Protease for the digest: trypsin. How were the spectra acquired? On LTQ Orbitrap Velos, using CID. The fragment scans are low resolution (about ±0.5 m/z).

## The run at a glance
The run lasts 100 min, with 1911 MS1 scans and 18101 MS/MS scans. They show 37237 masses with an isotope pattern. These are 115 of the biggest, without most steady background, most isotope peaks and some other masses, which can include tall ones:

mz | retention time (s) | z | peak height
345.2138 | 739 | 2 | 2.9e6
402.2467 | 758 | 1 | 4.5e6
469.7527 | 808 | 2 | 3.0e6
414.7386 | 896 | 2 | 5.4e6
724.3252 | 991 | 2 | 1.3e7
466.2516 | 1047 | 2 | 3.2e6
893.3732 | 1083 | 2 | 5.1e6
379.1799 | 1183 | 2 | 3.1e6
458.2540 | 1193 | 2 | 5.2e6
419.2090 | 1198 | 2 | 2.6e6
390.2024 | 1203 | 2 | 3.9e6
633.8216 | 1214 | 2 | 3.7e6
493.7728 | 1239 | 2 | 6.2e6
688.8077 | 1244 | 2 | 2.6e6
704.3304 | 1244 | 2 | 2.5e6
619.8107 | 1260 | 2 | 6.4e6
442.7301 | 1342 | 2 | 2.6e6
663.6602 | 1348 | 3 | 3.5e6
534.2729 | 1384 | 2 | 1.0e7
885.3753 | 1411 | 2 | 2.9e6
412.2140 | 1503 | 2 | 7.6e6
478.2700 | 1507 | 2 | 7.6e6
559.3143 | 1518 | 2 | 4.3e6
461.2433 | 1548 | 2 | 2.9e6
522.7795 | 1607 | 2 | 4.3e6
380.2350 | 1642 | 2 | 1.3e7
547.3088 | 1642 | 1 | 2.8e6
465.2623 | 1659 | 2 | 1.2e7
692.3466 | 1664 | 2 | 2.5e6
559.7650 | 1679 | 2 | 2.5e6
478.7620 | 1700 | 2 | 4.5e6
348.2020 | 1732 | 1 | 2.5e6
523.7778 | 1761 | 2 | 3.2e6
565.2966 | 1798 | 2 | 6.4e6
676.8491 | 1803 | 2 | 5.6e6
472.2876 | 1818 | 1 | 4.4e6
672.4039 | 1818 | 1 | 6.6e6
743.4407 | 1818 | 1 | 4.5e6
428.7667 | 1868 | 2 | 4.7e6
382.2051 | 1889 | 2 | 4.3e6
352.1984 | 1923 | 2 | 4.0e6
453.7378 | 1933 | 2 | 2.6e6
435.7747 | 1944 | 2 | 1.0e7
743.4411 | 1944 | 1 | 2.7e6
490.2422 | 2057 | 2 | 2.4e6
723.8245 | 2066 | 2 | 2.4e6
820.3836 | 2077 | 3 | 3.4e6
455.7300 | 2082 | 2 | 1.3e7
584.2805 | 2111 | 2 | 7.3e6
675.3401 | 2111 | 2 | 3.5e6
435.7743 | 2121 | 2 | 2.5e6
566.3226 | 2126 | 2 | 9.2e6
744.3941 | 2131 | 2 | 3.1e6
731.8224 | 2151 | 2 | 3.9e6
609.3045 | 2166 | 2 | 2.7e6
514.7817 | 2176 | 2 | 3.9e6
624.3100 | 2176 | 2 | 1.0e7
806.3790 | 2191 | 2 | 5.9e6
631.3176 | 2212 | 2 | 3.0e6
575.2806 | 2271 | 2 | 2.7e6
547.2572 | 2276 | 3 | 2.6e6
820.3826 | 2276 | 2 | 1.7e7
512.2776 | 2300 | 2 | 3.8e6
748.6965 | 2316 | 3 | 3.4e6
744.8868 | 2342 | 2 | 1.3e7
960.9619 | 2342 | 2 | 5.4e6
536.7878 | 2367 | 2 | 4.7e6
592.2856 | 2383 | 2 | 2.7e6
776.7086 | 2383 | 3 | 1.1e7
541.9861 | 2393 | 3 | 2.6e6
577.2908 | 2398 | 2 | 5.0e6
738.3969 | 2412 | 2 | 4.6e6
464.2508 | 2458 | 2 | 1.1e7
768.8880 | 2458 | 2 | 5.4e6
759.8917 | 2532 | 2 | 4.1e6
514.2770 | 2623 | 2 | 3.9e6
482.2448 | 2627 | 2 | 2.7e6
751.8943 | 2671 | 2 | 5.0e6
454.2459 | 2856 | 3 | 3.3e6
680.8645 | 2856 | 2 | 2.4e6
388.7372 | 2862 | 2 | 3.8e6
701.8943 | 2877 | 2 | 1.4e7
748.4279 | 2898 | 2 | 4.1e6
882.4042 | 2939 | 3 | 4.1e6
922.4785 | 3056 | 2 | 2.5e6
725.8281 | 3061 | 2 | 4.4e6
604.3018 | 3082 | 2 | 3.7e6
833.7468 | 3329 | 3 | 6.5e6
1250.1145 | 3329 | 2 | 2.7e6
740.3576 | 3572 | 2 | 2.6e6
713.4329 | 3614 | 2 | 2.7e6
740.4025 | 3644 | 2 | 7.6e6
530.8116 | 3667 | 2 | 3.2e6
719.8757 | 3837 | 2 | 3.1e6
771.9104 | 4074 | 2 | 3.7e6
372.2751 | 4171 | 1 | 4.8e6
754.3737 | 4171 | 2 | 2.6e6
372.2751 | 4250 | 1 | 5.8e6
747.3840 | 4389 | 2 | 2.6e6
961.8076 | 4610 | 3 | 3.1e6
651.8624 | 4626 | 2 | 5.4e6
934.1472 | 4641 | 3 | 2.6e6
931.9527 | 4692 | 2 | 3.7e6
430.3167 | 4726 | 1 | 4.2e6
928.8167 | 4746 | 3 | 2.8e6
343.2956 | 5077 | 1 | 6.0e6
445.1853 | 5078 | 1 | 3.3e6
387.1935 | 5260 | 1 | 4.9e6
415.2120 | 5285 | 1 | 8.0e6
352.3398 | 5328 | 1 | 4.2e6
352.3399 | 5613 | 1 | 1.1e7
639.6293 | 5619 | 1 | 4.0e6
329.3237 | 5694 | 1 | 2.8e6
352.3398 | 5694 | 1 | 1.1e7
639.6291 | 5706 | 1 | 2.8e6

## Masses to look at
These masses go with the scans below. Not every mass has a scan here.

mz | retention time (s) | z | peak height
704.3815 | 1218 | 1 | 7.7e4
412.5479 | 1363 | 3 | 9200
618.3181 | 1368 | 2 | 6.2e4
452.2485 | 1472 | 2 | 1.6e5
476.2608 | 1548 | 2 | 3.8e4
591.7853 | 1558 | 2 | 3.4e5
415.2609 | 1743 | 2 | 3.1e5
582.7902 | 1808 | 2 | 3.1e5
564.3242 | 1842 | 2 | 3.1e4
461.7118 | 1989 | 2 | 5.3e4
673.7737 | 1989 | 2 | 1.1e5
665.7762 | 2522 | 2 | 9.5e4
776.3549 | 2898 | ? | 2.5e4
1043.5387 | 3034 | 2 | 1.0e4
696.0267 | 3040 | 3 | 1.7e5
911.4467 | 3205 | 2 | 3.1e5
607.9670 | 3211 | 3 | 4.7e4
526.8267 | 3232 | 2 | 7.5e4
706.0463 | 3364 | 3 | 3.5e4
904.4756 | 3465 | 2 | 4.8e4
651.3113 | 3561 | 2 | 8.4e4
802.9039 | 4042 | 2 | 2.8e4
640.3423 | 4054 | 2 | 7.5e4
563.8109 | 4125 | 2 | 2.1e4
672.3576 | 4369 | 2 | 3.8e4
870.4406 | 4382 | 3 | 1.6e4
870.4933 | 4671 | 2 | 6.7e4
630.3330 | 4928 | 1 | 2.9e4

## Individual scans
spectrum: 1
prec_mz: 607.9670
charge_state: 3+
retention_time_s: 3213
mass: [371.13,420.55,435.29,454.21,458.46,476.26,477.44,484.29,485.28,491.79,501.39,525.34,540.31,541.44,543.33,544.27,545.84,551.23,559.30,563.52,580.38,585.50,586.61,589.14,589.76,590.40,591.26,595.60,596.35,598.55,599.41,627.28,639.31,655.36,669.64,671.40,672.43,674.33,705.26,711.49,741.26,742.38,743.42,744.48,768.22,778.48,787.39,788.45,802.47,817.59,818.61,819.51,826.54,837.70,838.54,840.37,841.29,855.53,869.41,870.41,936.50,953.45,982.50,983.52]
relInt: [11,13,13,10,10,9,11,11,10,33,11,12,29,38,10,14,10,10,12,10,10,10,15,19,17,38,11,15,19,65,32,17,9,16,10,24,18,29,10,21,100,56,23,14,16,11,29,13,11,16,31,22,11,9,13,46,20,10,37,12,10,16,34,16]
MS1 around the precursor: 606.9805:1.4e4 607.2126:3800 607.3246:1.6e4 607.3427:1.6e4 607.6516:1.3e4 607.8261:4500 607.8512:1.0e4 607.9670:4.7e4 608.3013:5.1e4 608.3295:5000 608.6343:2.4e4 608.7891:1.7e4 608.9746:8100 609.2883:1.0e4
Assigned peaks:
627.28 y5+
741.26 y6+
840.37 y7+
953.45 y8+
477.44 y8++
371.13 b4+
484.29 b5+
869.41 b8+
435.29 b8++
982.50 b9+
491.79 b9++
598.55 b11++
838.54 b15++
541.44 y9++ or b10++
742.38 y6+ isotope
841.29 y7+ isotope
870.41 b8+ isotope
983.52 b9+ isotope
Shortlist: {"IAEGLQEQLVNDSDYK": "90%"}

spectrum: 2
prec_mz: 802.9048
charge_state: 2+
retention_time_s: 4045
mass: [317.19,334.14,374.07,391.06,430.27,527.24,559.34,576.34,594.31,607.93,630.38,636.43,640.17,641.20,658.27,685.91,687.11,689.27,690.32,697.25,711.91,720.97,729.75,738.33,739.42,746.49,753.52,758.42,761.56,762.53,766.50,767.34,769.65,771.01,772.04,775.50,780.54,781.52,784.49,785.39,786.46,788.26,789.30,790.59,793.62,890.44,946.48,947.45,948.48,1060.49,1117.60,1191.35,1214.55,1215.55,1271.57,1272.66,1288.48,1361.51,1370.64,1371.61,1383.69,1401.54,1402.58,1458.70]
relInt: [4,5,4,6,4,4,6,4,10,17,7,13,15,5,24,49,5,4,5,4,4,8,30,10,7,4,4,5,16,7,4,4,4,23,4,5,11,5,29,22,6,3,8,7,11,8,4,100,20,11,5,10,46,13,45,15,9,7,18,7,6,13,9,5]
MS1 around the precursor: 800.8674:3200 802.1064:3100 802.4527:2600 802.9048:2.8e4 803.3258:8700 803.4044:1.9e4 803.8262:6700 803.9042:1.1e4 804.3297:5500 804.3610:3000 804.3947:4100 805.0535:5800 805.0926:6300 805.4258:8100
Assigned peaks:
317.19 y3+
430.27 y4+
690.32 y6+
890.44 y8+
947.45 y9+
1060.49 y10+
1117.60 y11+
1214.55 y12+
607.93 y12++
1271.57 y13+
636.43 y13++
1370.64 y14+
685.91 y14++
334.14 b3+
391.06 b4+
658.27 b7+
1288.48 b13+
1401.54 b14+
1458.70 b15+
374.07 b4-NH3+
527.24 b6-H2O+
640.17 b7-H2O+
697.25 b8-H2O+
1383.69 b14-H2O+
630.38 a7+
793.62 parent-H2O++
948.48 y9+ isotope
1215.55 y12+ isotope
1272.66 y13+ isotope
1371.61 y14+ isotope
1402.58 b14+ isotope
Shortlist: {"SM(ox)VGPGIGEAMELLGK": "99%"}

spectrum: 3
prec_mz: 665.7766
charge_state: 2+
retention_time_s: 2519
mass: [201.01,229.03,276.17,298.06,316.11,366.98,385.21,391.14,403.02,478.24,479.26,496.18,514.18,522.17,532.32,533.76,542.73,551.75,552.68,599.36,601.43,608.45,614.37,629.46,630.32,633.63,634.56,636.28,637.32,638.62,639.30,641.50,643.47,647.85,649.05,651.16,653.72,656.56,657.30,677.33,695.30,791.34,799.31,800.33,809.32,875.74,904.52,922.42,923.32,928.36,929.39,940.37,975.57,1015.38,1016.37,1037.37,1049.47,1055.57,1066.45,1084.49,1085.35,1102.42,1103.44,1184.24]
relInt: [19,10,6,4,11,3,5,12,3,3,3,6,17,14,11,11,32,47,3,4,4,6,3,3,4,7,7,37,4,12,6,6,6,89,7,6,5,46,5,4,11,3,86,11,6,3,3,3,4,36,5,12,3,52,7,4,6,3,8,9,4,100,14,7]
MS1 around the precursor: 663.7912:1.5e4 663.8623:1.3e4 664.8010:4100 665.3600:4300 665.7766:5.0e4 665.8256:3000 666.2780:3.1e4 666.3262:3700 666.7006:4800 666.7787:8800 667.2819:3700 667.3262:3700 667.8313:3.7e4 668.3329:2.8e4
Assigned peaks:
276.17 y2+
391.14 y3+
522.17 y4+
636.28 y5+
799.31 y6+
928.36 y7+
1015.38 y8+
1102.42 y9+
551.75 y9++
608.45 y10++
229.03 b2+
316.11 b3+
403.02 b4+
532.32 b5+
695.30 b6+
809.32 b7+
940.37 b8+
1084.49 y9-H2O+
542.73 y9-H2O++
298.06 b3-H2O+
385.21 b4-H2O+
514.18 b5-H2O+
677.33 b6-H2O+
791.34 b7-H2O+
922.42 b8-H2O+
923.32 b8-NH3+
1037.37 b9-H2O+
201.01 a2+
656.56 parent-H2O++
637.32 y5+ isotope
800.33 y6+ isotope
929.39 y7+ isotope
1016.37 y8+ isotope
1103.44 y9+ isotope
Shortlist: {"DLSSEYNMDEK": "99%"}

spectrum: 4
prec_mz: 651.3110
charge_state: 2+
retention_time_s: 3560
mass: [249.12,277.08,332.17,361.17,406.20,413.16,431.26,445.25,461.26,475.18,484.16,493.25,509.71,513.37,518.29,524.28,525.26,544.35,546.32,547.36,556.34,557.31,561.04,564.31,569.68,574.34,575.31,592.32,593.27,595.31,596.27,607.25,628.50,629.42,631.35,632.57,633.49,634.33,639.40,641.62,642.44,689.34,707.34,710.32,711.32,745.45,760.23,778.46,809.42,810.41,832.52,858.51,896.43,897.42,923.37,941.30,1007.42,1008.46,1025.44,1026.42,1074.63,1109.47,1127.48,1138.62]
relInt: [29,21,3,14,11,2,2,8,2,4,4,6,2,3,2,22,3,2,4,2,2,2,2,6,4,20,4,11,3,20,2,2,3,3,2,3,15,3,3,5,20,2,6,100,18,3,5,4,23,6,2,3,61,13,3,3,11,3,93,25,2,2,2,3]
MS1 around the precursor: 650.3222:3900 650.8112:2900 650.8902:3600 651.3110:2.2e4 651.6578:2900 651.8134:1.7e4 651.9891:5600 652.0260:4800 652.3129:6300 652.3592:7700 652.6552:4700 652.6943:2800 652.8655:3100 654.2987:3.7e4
Assigned peaks:
361.17 y2+
524.28 y3+
595.31 y4+
710.32 y5+
809.42 y6+
896.43 y7+
1025.44 y8+
513.37 y8++
1138.62 y9+
277.08 b2+
406.20 b3+
493.25 b4+
592.32 b5+
707.34 b6+
778.46 b7+
941.30 b8+
1127.48 b9+
1007.42 y8-H2O+
475.18 b4-H2O+
574.34 b5-H2O+
689.34 b6-H2O+
923.37 b8-H2O+
1109.47 b9-H2O+
249.12 a2+
564.31 a5+
642.44 parent-H2O++
525.26 y3+ isotope
575.31 b5-H2O+ isotope
593.27 b5+ isotope
596.27 y4+ isotope
711.32 y5+ isotope
810.41 y6+ isotope
897.42 y7+ isotope
1026.42 y8+ isotope
Shortlist: {"YLESVDAYWR": "99%"}

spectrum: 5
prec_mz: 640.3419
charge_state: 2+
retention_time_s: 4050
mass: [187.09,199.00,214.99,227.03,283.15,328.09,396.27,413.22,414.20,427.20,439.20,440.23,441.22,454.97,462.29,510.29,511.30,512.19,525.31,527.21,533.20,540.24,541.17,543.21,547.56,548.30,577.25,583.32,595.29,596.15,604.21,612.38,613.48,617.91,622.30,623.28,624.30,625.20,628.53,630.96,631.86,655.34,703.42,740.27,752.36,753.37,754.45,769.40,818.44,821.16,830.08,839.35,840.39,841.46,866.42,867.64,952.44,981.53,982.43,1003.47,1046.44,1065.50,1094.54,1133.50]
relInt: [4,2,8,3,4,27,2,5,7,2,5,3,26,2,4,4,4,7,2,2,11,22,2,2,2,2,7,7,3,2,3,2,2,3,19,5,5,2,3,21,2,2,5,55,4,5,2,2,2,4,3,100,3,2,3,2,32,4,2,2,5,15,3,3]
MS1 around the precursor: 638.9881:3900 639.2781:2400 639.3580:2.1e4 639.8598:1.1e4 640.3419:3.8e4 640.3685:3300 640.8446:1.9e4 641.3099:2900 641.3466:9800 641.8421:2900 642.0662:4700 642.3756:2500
Assigned peaks:
462.29 y4+
577.25 y5+
740.27 y6+
839.35 y7+
952.44 y8+
1065.50 y9+
533.20 y9++
214.99 b2+
328.09 b3+
441.22 b4+
540.24 b5+
703.42 b6+
818.44 b7+
1046.44 b9+
1133.50 b10+
187.09 a2+
413.22 a4+
630.96 parent-H2O++
541.17 b5+ isotope
840.39 y7+ isotope
Shortlist: {"DVLIVYDDLSK": "99%"}

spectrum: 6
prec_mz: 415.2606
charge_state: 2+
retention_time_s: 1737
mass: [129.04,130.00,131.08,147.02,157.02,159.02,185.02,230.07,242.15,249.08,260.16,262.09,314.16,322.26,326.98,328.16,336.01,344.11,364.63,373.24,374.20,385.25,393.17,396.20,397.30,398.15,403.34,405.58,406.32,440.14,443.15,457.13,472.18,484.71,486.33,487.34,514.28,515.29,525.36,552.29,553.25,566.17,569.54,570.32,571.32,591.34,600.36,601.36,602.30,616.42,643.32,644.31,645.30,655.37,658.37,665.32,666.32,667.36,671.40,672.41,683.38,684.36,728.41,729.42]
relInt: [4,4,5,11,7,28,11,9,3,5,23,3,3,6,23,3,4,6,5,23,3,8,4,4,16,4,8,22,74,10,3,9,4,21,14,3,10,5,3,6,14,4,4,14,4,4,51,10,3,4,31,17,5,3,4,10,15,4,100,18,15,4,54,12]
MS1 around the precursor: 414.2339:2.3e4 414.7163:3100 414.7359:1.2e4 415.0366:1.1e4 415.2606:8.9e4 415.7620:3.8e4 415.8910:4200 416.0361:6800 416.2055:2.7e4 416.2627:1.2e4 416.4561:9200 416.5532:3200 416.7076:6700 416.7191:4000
Assigned peaks:
147.02 y1+
260.16 y2+
373.24 y3+
486.33 y4+
600.36 y5+
671.40 y6+
728.41 y7+
159.02 b2+
230.07 b3+
344.11 b4+
457.13 b5+
570.32 b6+
683.38 b7+
129.04 y1-H2O+
130.00 y1-NH3+
242.15 y2-H2O+
440.14 b5-NH3+
552.29 b6-H2O+
553.25 b6-NH3+
665.32 b7-H2O+
666.32 b7-NH3+
131.08 a2+
655.37 a7+
406.32 parent-H2O++
374.20 y3+ isotope
487.34 y4+ isotope
571.32 b6+ isotope
601.36 y5+ isotope
667.36 b7-NH3+ isotope
672.41 y6+ isotope
684.36 b7+ isotope
729.42 y7+ isotope
Shortlist: {"TGANLLIK": "99%"}

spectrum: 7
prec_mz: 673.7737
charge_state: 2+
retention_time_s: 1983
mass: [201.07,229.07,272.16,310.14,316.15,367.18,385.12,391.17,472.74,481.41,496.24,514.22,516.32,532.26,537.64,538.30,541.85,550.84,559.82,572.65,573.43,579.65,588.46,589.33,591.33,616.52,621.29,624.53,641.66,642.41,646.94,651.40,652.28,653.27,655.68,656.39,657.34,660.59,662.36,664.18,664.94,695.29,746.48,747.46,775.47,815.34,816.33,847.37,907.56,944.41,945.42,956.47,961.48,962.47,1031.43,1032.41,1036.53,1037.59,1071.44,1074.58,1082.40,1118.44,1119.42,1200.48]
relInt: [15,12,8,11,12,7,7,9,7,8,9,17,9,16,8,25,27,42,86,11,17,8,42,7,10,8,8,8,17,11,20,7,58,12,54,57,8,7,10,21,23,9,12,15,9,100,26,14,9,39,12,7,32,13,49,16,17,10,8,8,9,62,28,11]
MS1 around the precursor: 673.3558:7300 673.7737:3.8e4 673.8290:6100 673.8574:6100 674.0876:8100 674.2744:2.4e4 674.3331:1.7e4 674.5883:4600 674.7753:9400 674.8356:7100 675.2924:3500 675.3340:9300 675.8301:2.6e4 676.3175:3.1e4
Relative to scan 3, this peptide measures about 15.99 Da heavier. Shared peaks include that scan's b2+, b3+, b5+, b6+ and y3+. Moved by the same mass: scan 3's b8+ to 956.47, y4+ to 538.30, y5+ to 652.28, y6+ to 815.34, y7+ to 944.41.
Assigned peaks:
391.17 y3+
538.30 y4+
652.28 y5+
815.34 y6+
944.41 y7+
472.74 y7++
1031.43 y8+
516.32 y8++
1118.44 y9+
559.82 y9++
616.52 y10++
229.07 b2+
316.15 b3+
532.26 b5+
695.29 b6+
956.47 b8+
1071.44 b9+
1200.48 b10+
385.12 b4-H2O+
514.22 b5-H2O+
201.07 a2+
664.94 parent-H2O++
653.27 y5+ isotope
816.33 y6+ isotope
945.42 y7+ isotope
1032.41 y8+ isotope
1119.42 y9+ isotope
Shortlist: {"DLSSEYNM(ox)DEK": "99%"}

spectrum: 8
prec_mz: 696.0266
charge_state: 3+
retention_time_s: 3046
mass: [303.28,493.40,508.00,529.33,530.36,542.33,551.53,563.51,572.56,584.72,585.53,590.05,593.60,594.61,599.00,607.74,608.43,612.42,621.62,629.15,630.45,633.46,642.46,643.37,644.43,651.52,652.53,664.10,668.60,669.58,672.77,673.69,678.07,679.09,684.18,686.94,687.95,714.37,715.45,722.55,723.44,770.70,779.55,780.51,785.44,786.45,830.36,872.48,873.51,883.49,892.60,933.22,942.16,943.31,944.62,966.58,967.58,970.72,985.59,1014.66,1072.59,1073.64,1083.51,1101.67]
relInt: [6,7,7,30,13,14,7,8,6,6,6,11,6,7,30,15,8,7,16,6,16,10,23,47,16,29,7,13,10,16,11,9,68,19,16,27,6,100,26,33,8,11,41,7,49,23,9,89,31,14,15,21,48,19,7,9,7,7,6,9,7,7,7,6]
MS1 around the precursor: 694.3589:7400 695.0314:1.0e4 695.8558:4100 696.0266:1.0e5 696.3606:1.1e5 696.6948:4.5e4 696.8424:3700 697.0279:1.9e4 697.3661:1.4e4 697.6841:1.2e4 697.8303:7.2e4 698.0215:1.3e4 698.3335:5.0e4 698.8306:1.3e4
Assigned peaks:
303.28 y3+
529.33 y5+
643.37 y6+
714.37 y7+
785.44 y8+
872.48 y9+
985.59 y10+
493.40 y10++
1072.59 y11+
572.56 y12++
629.15 y13++
830.36 b7+
1014.66 b9+
508.00 b9++
1101.67 b10+
551.53 b10++
607.74 b11++
651.52 b12++
686.94 b13++
722.55 b14++
779.55 b15++
892.60 b17++
942.16 b18++
970.72 b19++
1083.51 b10-H2O+
542.33 b10-H2O++
599.00 b11-H2O++
642.46 b12-H2O++
678.07 b13-H2O++
883.49 b17-H2O++
933.22 b18-H2O++
530.36 y5+ isotope
644.43 y6+ isotope
715.45 y7+ isotope
786.45 y8+ isotope
873.51 y9+ isotope
Shortlist: {"TKDDIEQIASISAANPEVGK": "99%"}

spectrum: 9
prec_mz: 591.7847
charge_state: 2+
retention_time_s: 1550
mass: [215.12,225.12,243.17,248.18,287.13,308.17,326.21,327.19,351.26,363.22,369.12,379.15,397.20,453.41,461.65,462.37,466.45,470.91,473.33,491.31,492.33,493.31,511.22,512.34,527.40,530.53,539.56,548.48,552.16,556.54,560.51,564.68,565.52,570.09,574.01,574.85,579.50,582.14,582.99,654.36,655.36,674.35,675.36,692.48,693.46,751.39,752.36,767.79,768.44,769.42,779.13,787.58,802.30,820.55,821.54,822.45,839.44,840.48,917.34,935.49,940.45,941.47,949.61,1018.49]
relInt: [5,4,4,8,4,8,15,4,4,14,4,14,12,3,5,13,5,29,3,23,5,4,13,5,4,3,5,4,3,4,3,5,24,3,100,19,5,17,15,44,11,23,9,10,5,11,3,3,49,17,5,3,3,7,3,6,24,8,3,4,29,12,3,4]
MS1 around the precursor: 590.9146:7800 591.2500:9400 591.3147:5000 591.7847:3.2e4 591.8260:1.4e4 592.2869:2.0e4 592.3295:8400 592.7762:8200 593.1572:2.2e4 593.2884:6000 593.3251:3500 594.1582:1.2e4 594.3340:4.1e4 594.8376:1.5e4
Assigned peaks:
248.18 y2+
363.22 y3+
491.31 y4+
654.36 y5+
768.44 y6+
839.44 y7+
940.45 y8+
470.91 y8++
527.40 y9++
243.17 b2+
692.48 b6+
820.55 b7+
935.49 b8+
473.33 y4-H2O+
751.39 y6-NH3+
822.45 y7-NH3+
225.12 b2-H2O+
326.21 b3-H2O+
397.20 b4-H2O+
511.22 b5-H2O+
674.35 b6-H2O+
1018.49 b9-H2O+
215.12 a2+
492.33 y4+ isotope
655.36 y5+ isotope
693.46 b6+ isotope
752.36 y6-NH3+ isotope
769.42 y6+ isotope
821.54 b7+ isotope
840.48 y7+ isotope
941.47 y8+ isotope
Shortlist: {"ELTANYQDTK": "99%"}

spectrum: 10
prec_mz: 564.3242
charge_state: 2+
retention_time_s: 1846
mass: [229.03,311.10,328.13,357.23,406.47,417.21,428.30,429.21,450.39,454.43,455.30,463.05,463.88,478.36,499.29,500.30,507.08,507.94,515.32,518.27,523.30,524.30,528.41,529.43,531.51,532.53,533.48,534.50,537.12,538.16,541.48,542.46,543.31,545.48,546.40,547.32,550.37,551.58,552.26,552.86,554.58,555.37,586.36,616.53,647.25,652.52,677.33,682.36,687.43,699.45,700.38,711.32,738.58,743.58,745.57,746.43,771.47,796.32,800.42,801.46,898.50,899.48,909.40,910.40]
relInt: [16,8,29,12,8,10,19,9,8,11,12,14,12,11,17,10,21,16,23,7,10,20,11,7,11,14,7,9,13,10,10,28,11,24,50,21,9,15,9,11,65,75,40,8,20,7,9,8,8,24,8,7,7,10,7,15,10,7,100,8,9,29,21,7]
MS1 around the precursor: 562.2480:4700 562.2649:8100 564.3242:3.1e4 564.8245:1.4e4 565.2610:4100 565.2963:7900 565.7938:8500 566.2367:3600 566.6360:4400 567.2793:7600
Assigned peaks:
357.23 y3+
428.30 y4+
515.32 y5+
586.36 y6+
699.45 y7+
800.42 y8+
899.48 y9+
450.39 y9++
229.03 b2+
328.13 b3+
429.21 b4+
771.47 b8+
311.10 b3-NH3+
524.30 b5-H2O+
555.37 parent-H2O++
801.46 y8+ isotope
Shortlist: {"NNVTIASAPIK": "99%"}

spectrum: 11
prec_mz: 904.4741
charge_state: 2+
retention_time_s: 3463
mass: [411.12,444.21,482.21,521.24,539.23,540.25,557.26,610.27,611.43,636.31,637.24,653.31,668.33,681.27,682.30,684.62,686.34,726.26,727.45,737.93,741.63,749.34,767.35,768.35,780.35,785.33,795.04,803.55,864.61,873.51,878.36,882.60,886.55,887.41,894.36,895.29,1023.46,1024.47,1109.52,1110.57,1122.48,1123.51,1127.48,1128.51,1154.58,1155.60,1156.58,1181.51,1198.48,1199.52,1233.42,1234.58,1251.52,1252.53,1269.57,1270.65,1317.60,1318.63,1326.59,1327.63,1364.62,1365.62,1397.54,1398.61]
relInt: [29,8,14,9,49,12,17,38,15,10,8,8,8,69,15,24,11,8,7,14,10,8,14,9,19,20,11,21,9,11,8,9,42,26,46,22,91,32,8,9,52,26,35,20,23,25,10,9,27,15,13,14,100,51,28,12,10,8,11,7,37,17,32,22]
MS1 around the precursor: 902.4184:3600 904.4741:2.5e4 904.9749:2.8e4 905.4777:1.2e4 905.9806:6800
Assigned peaks:
411.12 y3+
482.21 y4+
539.23 y5+
610.27 y6+
681.27 y7+
780.35 y8+
894.36 y9+
1023.46 y10+
1122.48 y11+
1251.52 y12+
1364.62 y13+
803.55 y15++
444.21 b4+
557.26 b5+
686.34 b6+
785.33 b7+
1127.48 b10+
1198.48 b11+
1269.57 b12+
1326.59 b13+
1397.54 b14+
668.33 b6-H2O+
767.35 b7-H2O+
1109.52 b10-H2O+
1110.57 b10-NH3+
1181.51 b11-NH3+
611.43 y6+ isotope
682.30 y7+ isotope
1024.47 y10+ isotope
1123.51 y11+ isotope
1128.51 b10+ isotope
1199.52 b11+ isotope
1252.53 y12+ isotope
1270.65 b12+ isotope
1327.63 b13+ isotope
1365.62 y13+ isotope
1398.61 b14+ isotope
Shortlist: {"TTLQIQ(deam)VENVAAGATYK": "99%"}

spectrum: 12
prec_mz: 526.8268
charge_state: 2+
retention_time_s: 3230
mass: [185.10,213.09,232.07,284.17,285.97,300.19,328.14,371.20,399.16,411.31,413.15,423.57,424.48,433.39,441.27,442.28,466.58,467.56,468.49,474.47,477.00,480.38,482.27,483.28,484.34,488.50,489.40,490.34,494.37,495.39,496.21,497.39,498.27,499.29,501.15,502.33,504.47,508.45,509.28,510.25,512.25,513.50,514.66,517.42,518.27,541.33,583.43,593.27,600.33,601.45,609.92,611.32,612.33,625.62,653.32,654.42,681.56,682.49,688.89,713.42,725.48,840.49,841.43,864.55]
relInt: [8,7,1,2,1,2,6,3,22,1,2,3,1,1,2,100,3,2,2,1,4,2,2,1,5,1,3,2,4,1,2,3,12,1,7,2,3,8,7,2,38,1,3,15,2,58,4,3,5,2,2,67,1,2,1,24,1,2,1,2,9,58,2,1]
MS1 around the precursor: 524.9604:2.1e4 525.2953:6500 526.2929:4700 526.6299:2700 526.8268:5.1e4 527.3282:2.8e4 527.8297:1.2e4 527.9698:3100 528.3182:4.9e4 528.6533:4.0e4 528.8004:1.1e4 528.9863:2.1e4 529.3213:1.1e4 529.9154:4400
Assigned peaks:
442.28 y4+
541.33 y5+
654.42 y6+
725.48 y7+
840.49 y8+
213.09 b2+
399.16 b4+
512.25 b5+
611.32 b6+
494.37 b5-H2O+
593.27 b6-H2O+
185.10 a2+
371.20 a4+
484.34 a5+
583.43 a6+
495.39 b5-H2O+ isotope
612.33 b6+ isotope
841.43 y8+ isotope
Shortlist: {"VIDALVPIGR": "99%"}

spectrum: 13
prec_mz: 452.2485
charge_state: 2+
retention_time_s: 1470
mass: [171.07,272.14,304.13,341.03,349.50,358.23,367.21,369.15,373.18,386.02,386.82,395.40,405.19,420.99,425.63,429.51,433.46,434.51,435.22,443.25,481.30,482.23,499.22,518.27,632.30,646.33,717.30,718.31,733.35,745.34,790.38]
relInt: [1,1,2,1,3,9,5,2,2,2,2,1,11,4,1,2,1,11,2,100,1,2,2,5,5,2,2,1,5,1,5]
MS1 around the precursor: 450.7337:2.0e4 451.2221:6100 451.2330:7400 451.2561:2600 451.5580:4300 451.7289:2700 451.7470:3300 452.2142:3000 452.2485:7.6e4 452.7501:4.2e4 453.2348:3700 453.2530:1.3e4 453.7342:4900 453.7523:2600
Assigned peaks:
304.13 y2+
405.19 y3+
518.27 y4+
632.30 y5+
733.35 y6+
367.21 y6++
790.38 y7+
499.22 b5+
386.82 y7-H2O++
482.23 b5-NH3+
358.23 y6-H2O++ or a4+
443.25 parent-H2O++
Shortlist: {"LGTNLTER": "99%"}

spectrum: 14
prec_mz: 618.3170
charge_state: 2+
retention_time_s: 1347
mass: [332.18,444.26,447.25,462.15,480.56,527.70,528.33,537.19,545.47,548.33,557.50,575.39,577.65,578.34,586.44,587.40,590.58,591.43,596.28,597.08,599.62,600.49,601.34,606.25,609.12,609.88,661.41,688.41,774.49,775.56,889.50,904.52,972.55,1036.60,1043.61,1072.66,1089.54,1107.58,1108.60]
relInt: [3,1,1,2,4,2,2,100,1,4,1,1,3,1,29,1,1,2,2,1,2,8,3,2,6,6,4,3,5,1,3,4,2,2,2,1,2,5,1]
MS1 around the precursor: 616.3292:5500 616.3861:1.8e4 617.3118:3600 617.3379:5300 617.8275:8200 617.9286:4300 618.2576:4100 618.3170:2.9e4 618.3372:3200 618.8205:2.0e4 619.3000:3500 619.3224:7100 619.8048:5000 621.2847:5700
Assigned peaks:
332.18 y3+
447.25 y4+
548.33 y5+
661.41 y6+
774.49 y7+
889.50 y8+
1107.58 y10+
462.15 b4+
688.41 b6+
904.52 b8+
444.26 b4-H2O+
775.56 y7+ isotope
1108.60 y10+ isotope
Shortlist: {"KAM(ox)DLITDNAK": "99%"}

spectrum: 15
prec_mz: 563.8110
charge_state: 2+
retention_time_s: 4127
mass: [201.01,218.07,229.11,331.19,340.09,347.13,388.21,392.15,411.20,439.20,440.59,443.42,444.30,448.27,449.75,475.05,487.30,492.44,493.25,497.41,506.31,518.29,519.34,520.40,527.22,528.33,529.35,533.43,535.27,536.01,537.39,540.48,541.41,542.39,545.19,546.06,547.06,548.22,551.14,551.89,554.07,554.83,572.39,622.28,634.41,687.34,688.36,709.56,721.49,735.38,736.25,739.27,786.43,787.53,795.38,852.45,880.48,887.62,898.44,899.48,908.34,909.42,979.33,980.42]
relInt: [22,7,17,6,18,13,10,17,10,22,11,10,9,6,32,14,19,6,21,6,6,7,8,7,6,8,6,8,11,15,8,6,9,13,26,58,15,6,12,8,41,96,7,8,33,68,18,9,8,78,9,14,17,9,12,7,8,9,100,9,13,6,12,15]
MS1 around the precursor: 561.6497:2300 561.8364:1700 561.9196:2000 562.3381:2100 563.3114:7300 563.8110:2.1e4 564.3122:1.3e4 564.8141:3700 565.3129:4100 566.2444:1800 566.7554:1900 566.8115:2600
Assigned peaks:
388.21 y3+
487.30 y4+
634.41 y5+
735.38 y6+
898.44 y7+
449.75 y7++
506.31 y8++
229.11 b2+
392.15 b3+
493.25 b4+
739.27 b6+
852.45 b7+
980.42 b8+
880.48 y7-H2O+
497.41 y8-H2O++
622.28 b5-H2O+
201.01 a2+
554.83 parent-H2O++
736.25 y6+ isotope
899.48 y7+ isotope
Shortlist: {"DLYTFVLQK": "99%"}

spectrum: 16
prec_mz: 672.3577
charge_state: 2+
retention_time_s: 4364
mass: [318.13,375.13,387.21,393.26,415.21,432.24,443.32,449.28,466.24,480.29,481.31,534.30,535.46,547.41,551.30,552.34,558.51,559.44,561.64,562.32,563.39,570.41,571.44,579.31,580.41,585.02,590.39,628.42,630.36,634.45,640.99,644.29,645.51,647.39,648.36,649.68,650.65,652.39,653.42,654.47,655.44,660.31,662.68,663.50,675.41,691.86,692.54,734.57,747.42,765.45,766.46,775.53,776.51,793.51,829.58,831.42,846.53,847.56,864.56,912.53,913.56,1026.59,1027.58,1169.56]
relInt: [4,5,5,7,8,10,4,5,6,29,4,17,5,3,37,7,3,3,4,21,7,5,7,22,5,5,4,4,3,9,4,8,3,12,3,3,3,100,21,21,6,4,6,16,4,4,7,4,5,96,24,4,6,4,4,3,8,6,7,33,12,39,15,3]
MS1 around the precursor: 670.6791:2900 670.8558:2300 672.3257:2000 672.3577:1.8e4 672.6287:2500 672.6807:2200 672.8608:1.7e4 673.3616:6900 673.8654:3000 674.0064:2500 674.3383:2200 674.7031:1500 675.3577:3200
Assigned peaks:
393.26 y3+
480.29 y4+
551.30 y5+
652.39 y6+
765.45 y7+
912.53 y8+
1026.59 y9+
570.41 y10++
318.13 b3+
432.24 b4+
579.31 b5+
692.54 b6+
793.51 b7+
864.56 b8+
1169.56 b11+
534.30 y5-NH3+
634.45 y6-H2O+
747.42 y7-H2O+
415.21 b4-NH3+
562.32 b5-NH3+
675.41 b6-NH3+
775.53 b7-H2O+
776.51 b7-NH3+
846.53 b8-H2O+
663.50 parent-H2O++
481.31 y4+ isotope
535.46 y5-NH3+ isotope
552.34 y5+ isotope
563.39 b5-NH3+ isotope
580.41 b5+ isotope
653.42 y6+ isotope
766.46 y7+ isotope
913.56 y8+ isotope
1027.58 y9+ isotope
Shortlist: {"FGINFITASFAR": "99%"}

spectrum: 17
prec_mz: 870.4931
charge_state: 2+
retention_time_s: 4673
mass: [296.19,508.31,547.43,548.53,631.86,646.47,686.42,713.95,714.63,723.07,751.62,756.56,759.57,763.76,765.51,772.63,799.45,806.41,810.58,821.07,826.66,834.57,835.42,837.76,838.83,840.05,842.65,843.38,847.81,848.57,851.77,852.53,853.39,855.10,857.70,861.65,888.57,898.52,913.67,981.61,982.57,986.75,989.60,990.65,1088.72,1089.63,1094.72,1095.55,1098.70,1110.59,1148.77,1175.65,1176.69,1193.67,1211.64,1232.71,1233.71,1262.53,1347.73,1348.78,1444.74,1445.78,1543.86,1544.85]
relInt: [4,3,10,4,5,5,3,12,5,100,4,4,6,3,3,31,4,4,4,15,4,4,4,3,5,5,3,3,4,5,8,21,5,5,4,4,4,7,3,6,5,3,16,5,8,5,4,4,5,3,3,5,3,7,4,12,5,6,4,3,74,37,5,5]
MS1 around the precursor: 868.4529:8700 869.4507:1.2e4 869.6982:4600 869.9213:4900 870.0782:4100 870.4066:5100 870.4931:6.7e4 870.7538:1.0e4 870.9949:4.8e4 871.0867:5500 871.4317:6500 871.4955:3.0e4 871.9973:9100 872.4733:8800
Assigned peaks:
547.43 y5+
646.47 y6+
759.57 y7+
888.57 y8+
989.60 y9+
1088.72 y10+
1232.71 y12+
1347.73 y13+
1444.74 y14+
723.07 y14++
1543.86 y15+
772.63 y15++
821.07 y16++
296.19 b3+
508.31 b5+
852.53 b9+
981.61 b10+
1094.72 b11+
1193.67 b12+
713.95 y14-H2O++
834.57 b9-H2O+
861.65 parent-H2O++
548.53 y5+ isotope
853.39 b9+ isotope
990.65 y9+ isotope
1089.63 y10+ isotope
1233.71 y12+ isotope
1348.78 y13+ isotope
1445.78 y14+ isotope
1544.85 y15+ isotope
Shortlist: {"VPVPDGSVTELVSILSK": "99%"}

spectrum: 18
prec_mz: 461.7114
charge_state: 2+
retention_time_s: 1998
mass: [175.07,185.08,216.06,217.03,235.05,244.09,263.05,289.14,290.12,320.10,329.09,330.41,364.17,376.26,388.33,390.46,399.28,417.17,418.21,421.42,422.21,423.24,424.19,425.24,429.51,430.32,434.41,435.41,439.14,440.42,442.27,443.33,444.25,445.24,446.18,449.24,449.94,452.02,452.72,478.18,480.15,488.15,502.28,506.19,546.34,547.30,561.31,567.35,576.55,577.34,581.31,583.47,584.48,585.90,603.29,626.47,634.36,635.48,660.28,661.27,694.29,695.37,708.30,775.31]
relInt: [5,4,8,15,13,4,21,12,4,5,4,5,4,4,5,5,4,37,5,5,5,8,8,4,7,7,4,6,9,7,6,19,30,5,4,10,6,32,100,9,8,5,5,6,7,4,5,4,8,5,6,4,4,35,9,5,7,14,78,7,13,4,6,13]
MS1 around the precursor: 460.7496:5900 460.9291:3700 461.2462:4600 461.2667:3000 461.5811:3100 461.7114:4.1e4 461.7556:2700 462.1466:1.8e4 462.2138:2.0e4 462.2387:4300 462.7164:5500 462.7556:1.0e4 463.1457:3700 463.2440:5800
Assigned peaks:
175.07 y1+
289.14 y2+
417.17 y3+
603.29 y4+
660.28 y5+
775.31 y6+
263.05 b2+
320.10 b3+
506.19 b4+
634.36 b5+
488.15 b4-H2O+
235.05 a2+
478.18 a4+
452.72 parent-H2O++
418.21 y3+ isotope
661.27 y5+ isotope
Shortlist: {"FDGWQNR": "99%"}

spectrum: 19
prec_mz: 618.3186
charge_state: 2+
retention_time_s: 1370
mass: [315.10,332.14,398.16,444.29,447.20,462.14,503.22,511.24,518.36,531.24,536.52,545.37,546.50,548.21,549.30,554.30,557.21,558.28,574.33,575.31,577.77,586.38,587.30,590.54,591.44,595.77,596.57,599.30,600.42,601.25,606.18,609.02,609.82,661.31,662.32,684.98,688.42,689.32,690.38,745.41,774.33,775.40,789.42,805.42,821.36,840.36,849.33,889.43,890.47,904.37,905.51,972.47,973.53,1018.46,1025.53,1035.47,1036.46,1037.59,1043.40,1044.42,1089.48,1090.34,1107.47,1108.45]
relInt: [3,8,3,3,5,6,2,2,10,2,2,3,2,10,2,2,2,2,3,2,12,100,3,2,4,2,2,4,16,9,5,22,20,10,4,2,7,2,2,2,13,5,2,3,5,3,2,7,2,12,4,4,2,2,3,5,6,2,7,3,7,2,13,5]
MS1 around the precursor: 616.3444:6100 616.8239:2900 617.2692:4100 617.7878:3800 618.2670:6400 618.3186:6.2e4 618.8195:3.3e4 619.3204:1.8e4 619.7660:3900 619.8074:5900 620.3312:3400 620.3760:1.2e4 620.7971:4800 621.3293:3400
The same precursor as scan 14 and at about the same time. Recurring here: scan 14's b8+, y3+, y4+, y5+, y6+, y7+, y8+ and y10+.
Assigned peaks:
332.14 y3+
447.20 y4+
548.21 y5+
661.31 y6+
774.33 y7+
889.43 y8+
1036.46 y9+
1107.47 y10+
462.14 b4+
688.42 b6+
789.42 b7+
904.37 b8+
315.10 y3-NH3+
531.24 y5-NH3+
557.21 b5-H2O+
609.02 parent-H2O++
549.30 y5+ isotope
662.32 y6+ isotope
689.32 b6+ isotope
775.40 y7+ isotope
890.47 y8+ isotope
905.51 b8+ isotope
1037.59 y9+ isotope
1108.45 y10+ isotope
Shortlist: {"KAM(ox)DLITDNAK": "99%"}

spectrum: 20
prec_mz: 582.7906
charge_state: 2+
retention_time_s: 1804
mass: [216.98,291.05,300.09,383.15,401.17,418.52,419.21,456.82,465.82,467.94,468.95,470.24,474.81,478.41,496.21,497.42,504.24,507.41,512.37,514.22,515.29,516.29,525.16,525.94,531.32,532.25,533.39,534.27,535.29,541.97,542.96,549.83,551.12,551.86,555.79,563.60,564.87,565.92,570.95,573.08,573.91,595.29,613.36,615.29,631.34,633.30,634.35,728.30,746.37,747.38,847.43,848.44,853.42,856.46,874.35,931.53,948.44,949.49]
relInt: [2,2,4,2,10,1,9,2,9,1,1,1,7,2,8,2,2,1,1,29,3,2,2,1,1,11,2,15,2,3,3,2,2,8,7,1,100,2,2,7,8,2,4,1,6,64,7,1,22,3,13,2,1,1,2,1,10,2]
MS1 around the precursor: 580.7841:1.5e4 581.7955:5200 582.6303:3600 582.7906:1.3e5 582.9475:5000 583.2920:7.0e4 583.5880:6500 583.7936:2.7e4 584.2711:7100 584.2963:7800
Assigned peaks:
291.05 y3+
534.27 y6+
633.30 y7+
847.43 y9+
948.44 y10+
474.81 y10++
532.25 b5+
631.34 b6+
874.35 b9+
465.82 y10-H2O++
300.09 b3-H2O+
514.22 b5-H2O+
613.36 b6-H2O+
401.17 b4-H2O+ or y5-H2O+
419.21 b4+ or y5+
746.37 y8+ or b7+
573.91 parent-H2O++
515.29 b5-H2O+ isotope
533.39 b5+ isotope
535.29 y6+ isotope
634.35 y7+ isotope
848.44 y9+ isotope
949.49 y10+ isotope
Shortlist: {"DTTTIVDGAGSK": "99%"}

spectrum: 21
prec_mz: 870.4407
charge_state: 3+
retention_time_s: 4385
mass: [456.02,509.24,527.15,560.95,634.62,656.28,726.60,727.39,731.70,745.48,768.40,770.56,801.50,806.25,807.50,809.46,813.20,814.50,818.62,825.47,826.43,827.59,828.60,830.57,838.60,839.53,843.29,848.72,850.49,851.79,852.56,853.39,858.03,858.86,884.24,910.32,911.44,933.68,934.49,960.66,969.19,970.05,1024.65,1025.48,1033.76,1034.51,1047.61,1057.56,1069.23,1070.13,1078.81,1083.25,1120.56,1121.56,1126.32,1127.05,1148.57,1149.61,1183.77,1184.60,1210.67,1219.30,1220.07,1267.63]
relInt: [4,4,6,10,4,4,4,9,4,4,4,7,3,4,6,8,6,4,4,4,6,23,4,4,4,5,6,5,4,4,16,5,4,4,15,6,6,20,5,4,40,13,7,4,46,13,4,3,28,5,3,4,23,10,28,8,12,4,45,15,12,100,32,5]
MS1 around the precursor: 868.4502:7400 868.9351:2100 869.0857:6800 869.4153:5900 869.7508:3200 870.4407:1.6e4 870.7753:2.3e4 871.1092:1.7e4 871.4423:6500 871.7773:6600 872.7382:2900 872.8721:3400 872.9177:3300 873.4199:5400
Assigned peaks:
809.46 y7+
910.32 y8+
1120.56 y10+
560.95 y10++
1267.63 y11+
770.56 y14++
827.59 y15++
884.24 y16++
933.68 y17++
969.19 y18++
1033.76 y19++
1069.23 y20++
1126.32 y21++
1183.77 y22++
1219.30 y23++
843.29 b9+
850.49 b17++
1057.56 b21++
656.28 b7-NH3+
825.47 b9-H2O+
1121.56 y10+ isotope
Shortlist: {"TAADNAEAVINSGKFPLTEIADYAK": "99%"}

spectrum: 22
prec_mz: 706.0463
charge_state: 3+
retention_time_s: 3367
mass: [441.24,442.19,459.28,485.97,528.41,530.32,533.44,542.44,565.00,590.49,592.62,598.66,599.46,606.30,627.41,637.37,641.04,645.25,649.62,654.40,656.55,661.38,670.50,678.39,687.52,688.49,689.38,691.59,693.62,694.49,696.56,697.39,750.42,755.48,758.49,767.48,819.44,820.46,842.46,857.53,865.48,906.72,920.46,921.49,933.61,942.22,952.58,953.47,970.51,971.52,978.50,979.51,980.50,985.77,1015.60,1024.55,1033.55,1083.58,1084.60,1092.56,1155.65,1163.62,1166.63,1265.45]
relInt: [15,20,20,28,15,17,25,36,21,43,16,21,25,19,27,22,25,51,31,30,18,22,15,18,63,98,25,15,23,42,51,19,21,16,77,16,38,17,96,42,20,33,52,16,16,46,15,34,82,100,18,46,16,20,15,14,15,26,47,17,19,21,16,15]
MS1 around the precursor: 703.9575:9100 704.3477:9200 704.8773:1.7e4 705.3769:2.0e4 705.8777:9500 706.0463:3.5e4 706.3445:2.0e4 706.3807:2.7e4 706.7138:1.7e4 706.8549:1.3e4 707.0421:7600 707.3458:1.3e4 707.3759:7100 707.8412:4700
Assigned peaks:
533.44 y5+
590.49 y6+
819.44 y8+
920.46 y9+
1033.55 y10+
758.49 b7+
857.53 b8+
970.51 b9+
485.97 b9++
1083.58 b10+
542.44 b10++
649.62 b12++
906.72 b17++
942.22 b18++
985.77 b19++
952.58 b9-H2O+
820.46 y8+ isotope
921.49 y9+ isotope
Shortlist: {"LDRNTTGVLLLTNDGDLASK": "99%"}

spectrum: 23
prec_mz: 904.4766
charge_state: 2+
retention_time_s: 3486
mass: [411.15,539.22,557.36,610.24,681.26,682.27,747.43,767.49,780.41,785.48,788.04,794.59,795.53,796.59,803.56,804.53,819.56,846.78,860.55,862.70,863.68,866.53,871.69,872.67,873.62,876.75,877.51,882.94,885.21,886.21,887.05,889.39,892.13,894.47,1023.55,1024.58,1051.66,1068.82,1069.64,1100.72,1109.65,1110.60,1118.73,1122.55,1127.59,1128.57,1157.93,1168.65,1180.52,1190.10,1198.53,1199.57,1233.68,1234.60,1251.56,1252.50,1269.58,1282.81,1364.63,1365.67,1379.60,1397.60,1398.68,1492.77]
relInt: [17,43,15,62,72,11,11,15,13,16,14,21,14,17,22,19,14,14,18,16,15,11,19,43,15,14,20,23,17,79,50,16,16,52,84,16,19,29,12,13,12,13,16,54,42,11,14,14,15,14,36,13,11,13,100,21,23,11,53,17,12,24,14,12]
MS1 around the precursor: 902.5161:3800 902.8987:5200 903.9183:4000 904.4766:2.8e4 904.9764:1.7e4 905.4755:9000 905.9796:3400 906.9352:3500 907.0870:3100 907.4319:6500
Same precursor as scan 11 and at about the same time. The peaks in common include that scan's y7+, y8+, y9+, y10+, y11+, y12+, y13+ and y15++.
Assigned peaks:
411.15 y3+
539.22 y5+
610.24 y6+
681.26 y7+
780.41 y8+
894.47 y9+
1023.55 y10+
1122.55 y11+
1251.56 y12+
1364.63 y13+
1492.77 y14+
803.56 y15++
557.36 b5+
785.48 b7+
1127.59 b10+
1198.53 b11+
1269.58 b12+
1397.60 b14+
1110.60 b10-NH3+
1180.52 b11-H2O+
1379.60 b14-H2O+
682.27 y7+ isotope
1024.58 y10+ isotope
1128.57 b10+ isotope
1199.57 b11+ isotope
1252.50 y12+ isotope
1365.67 y13+ isotope
1398.68 b14+ isotope
Shortlist: {"TTLQIQ(deam)VENVAAGATYK": "99%"}

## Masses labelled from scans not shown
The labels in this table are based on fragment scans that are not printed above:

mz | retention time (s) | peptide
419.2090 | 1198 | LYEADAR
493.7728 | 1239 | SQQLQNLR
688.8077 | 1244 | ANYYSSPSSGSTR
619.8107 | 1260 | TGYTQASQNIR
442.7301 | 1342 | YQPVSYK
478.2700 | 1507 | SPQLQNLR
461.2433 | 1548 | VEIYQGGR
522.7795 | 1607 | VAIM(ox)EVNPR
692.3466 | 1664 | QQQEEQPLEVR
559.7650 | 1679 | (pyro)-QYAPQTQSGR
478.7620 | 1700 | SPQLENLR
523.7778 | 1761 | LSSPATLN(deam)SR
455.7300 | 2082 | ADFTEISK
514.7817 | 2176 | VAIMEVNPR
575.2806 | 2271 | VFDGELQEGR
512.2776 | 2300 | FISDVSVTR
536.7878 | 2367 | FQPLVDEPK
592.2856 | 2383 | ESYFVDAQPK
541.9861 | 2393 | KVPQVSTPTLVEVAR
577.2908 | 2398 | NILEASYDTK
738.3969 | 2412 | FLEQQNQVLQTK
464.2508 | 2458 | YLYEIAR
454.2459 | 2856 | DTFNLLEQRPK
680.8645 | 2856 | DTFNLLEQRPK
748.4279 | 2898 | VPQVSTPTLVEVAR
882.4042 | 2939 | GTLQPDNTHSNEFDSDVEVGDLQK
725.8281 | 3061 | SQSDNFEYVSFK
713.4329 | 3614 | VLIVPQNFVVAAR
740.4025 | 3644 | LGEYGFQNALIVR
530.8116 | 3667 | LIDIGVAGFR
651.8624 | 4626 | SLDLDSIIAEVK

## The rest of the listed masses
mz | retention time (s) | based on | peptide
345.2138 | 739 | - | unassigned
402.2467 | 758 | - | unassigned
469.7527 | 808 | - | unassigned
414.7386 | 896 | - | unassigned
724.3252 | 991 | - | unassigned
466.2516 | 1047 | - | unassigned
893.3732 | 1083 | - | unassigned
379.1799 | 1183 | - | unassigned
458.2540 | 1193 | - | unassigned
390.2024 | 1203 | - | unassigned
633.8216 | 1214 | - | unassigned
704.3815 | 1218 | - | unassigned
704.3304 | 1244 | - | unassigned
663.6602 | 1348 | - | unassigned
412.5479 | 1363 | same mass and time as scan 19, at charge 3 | KAM(ox)DLITDNAK
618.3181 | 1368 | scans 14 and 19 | KAM(ox)DLITDNAK
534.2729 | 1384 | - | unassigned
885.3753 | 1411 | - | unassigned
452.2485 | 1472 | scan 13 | LGTNLTER
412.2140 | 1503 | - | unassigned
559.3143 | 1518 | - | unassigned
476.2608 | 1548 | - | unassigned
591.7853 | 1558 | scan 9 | ELTANYQDTK
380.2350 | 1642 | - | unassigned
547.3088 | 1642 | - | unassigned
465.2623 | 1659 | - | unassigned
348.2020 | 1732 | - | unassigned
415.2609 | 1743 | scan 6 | TGANLLIK
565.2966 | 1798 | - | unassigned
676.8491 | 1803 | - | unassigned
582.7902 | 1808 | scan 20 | DTTTIVDGAGSK
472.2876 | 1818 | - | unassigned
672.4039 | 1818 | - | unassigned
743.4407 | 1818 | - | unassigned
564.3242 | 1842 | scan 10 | NNVTIASAPIK
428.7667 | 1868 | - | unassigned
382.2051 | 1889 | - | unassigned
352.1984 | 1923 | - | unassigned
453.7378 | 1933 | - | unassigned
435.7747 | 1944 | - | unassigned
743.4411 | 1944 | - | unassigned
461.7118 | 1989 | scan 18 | FDGWQNR
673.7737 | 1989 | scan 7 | DLSSEYNM(ox)DEK
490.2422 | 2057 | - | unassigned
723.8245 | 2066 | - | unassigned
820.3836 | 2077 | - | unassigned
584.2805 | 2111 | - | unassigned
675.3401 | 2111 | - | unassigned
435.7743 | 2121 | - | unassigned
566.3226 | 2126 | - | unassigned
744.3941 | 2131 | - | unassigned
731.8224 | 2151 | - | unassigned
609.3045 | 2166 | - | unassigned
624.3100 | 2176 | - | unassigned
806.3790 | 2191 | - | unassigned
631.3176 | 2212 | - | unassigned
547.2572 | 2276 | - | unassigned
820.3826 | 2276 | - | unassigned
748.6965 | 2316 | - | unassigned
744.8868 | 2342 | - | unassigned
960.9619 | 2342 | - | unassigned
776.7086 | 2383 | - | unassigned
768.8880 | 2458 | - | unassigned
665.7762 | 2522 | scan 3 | DLSSEYNMDEK
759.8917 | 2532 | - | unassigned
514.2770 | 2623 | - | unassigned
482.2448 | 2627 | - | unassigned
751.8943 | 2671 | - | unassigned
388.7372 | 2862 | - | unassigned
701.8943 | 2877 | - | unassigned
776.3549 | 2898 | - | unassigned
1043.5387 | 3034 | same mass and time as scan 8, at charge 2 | TKDDIEQIASISAANPEVGK
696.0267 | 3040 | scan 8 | TKDDIEQIASISAANPEVGK
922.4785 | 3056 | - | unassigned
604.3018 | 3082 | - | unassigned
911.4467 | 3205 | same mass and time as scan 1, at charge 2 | IAEGLQEQLVNDSDYK
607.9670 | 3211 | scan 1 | IAEGLQEQLVNDSDYK
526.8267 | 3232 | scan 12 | VIDALVPIGR
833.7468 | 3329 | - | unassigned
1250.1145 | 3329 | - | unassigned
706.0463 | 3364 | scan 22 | LDRNTTGVLLLTNDGDLASK
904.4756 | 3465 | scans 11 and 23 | TTLQIQ(deam)VENVAAGATYK
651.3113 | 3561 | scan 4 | YLESVDAYWR
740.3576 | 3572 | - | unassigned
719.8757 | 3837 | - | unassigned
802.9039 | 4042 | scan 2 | SM(ox)VGPGIGEAMELLGK
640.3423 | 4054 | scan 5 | DVLIVYDDLSK
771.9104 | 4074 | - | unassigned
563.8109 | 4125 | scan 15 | DLYTFVLQK
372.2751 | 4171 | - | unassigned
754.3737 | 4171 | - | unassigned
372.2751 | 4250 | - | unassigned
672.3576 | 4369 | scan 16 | FGINFITASFAR
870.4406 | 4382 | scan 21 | TAADNAEAVINSGKFPLTEIADYAK
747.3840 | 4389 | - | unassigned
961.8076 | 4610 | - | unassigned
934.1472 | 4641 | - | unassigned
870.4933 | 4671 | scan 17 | VPVPDGSVTELVSILSK
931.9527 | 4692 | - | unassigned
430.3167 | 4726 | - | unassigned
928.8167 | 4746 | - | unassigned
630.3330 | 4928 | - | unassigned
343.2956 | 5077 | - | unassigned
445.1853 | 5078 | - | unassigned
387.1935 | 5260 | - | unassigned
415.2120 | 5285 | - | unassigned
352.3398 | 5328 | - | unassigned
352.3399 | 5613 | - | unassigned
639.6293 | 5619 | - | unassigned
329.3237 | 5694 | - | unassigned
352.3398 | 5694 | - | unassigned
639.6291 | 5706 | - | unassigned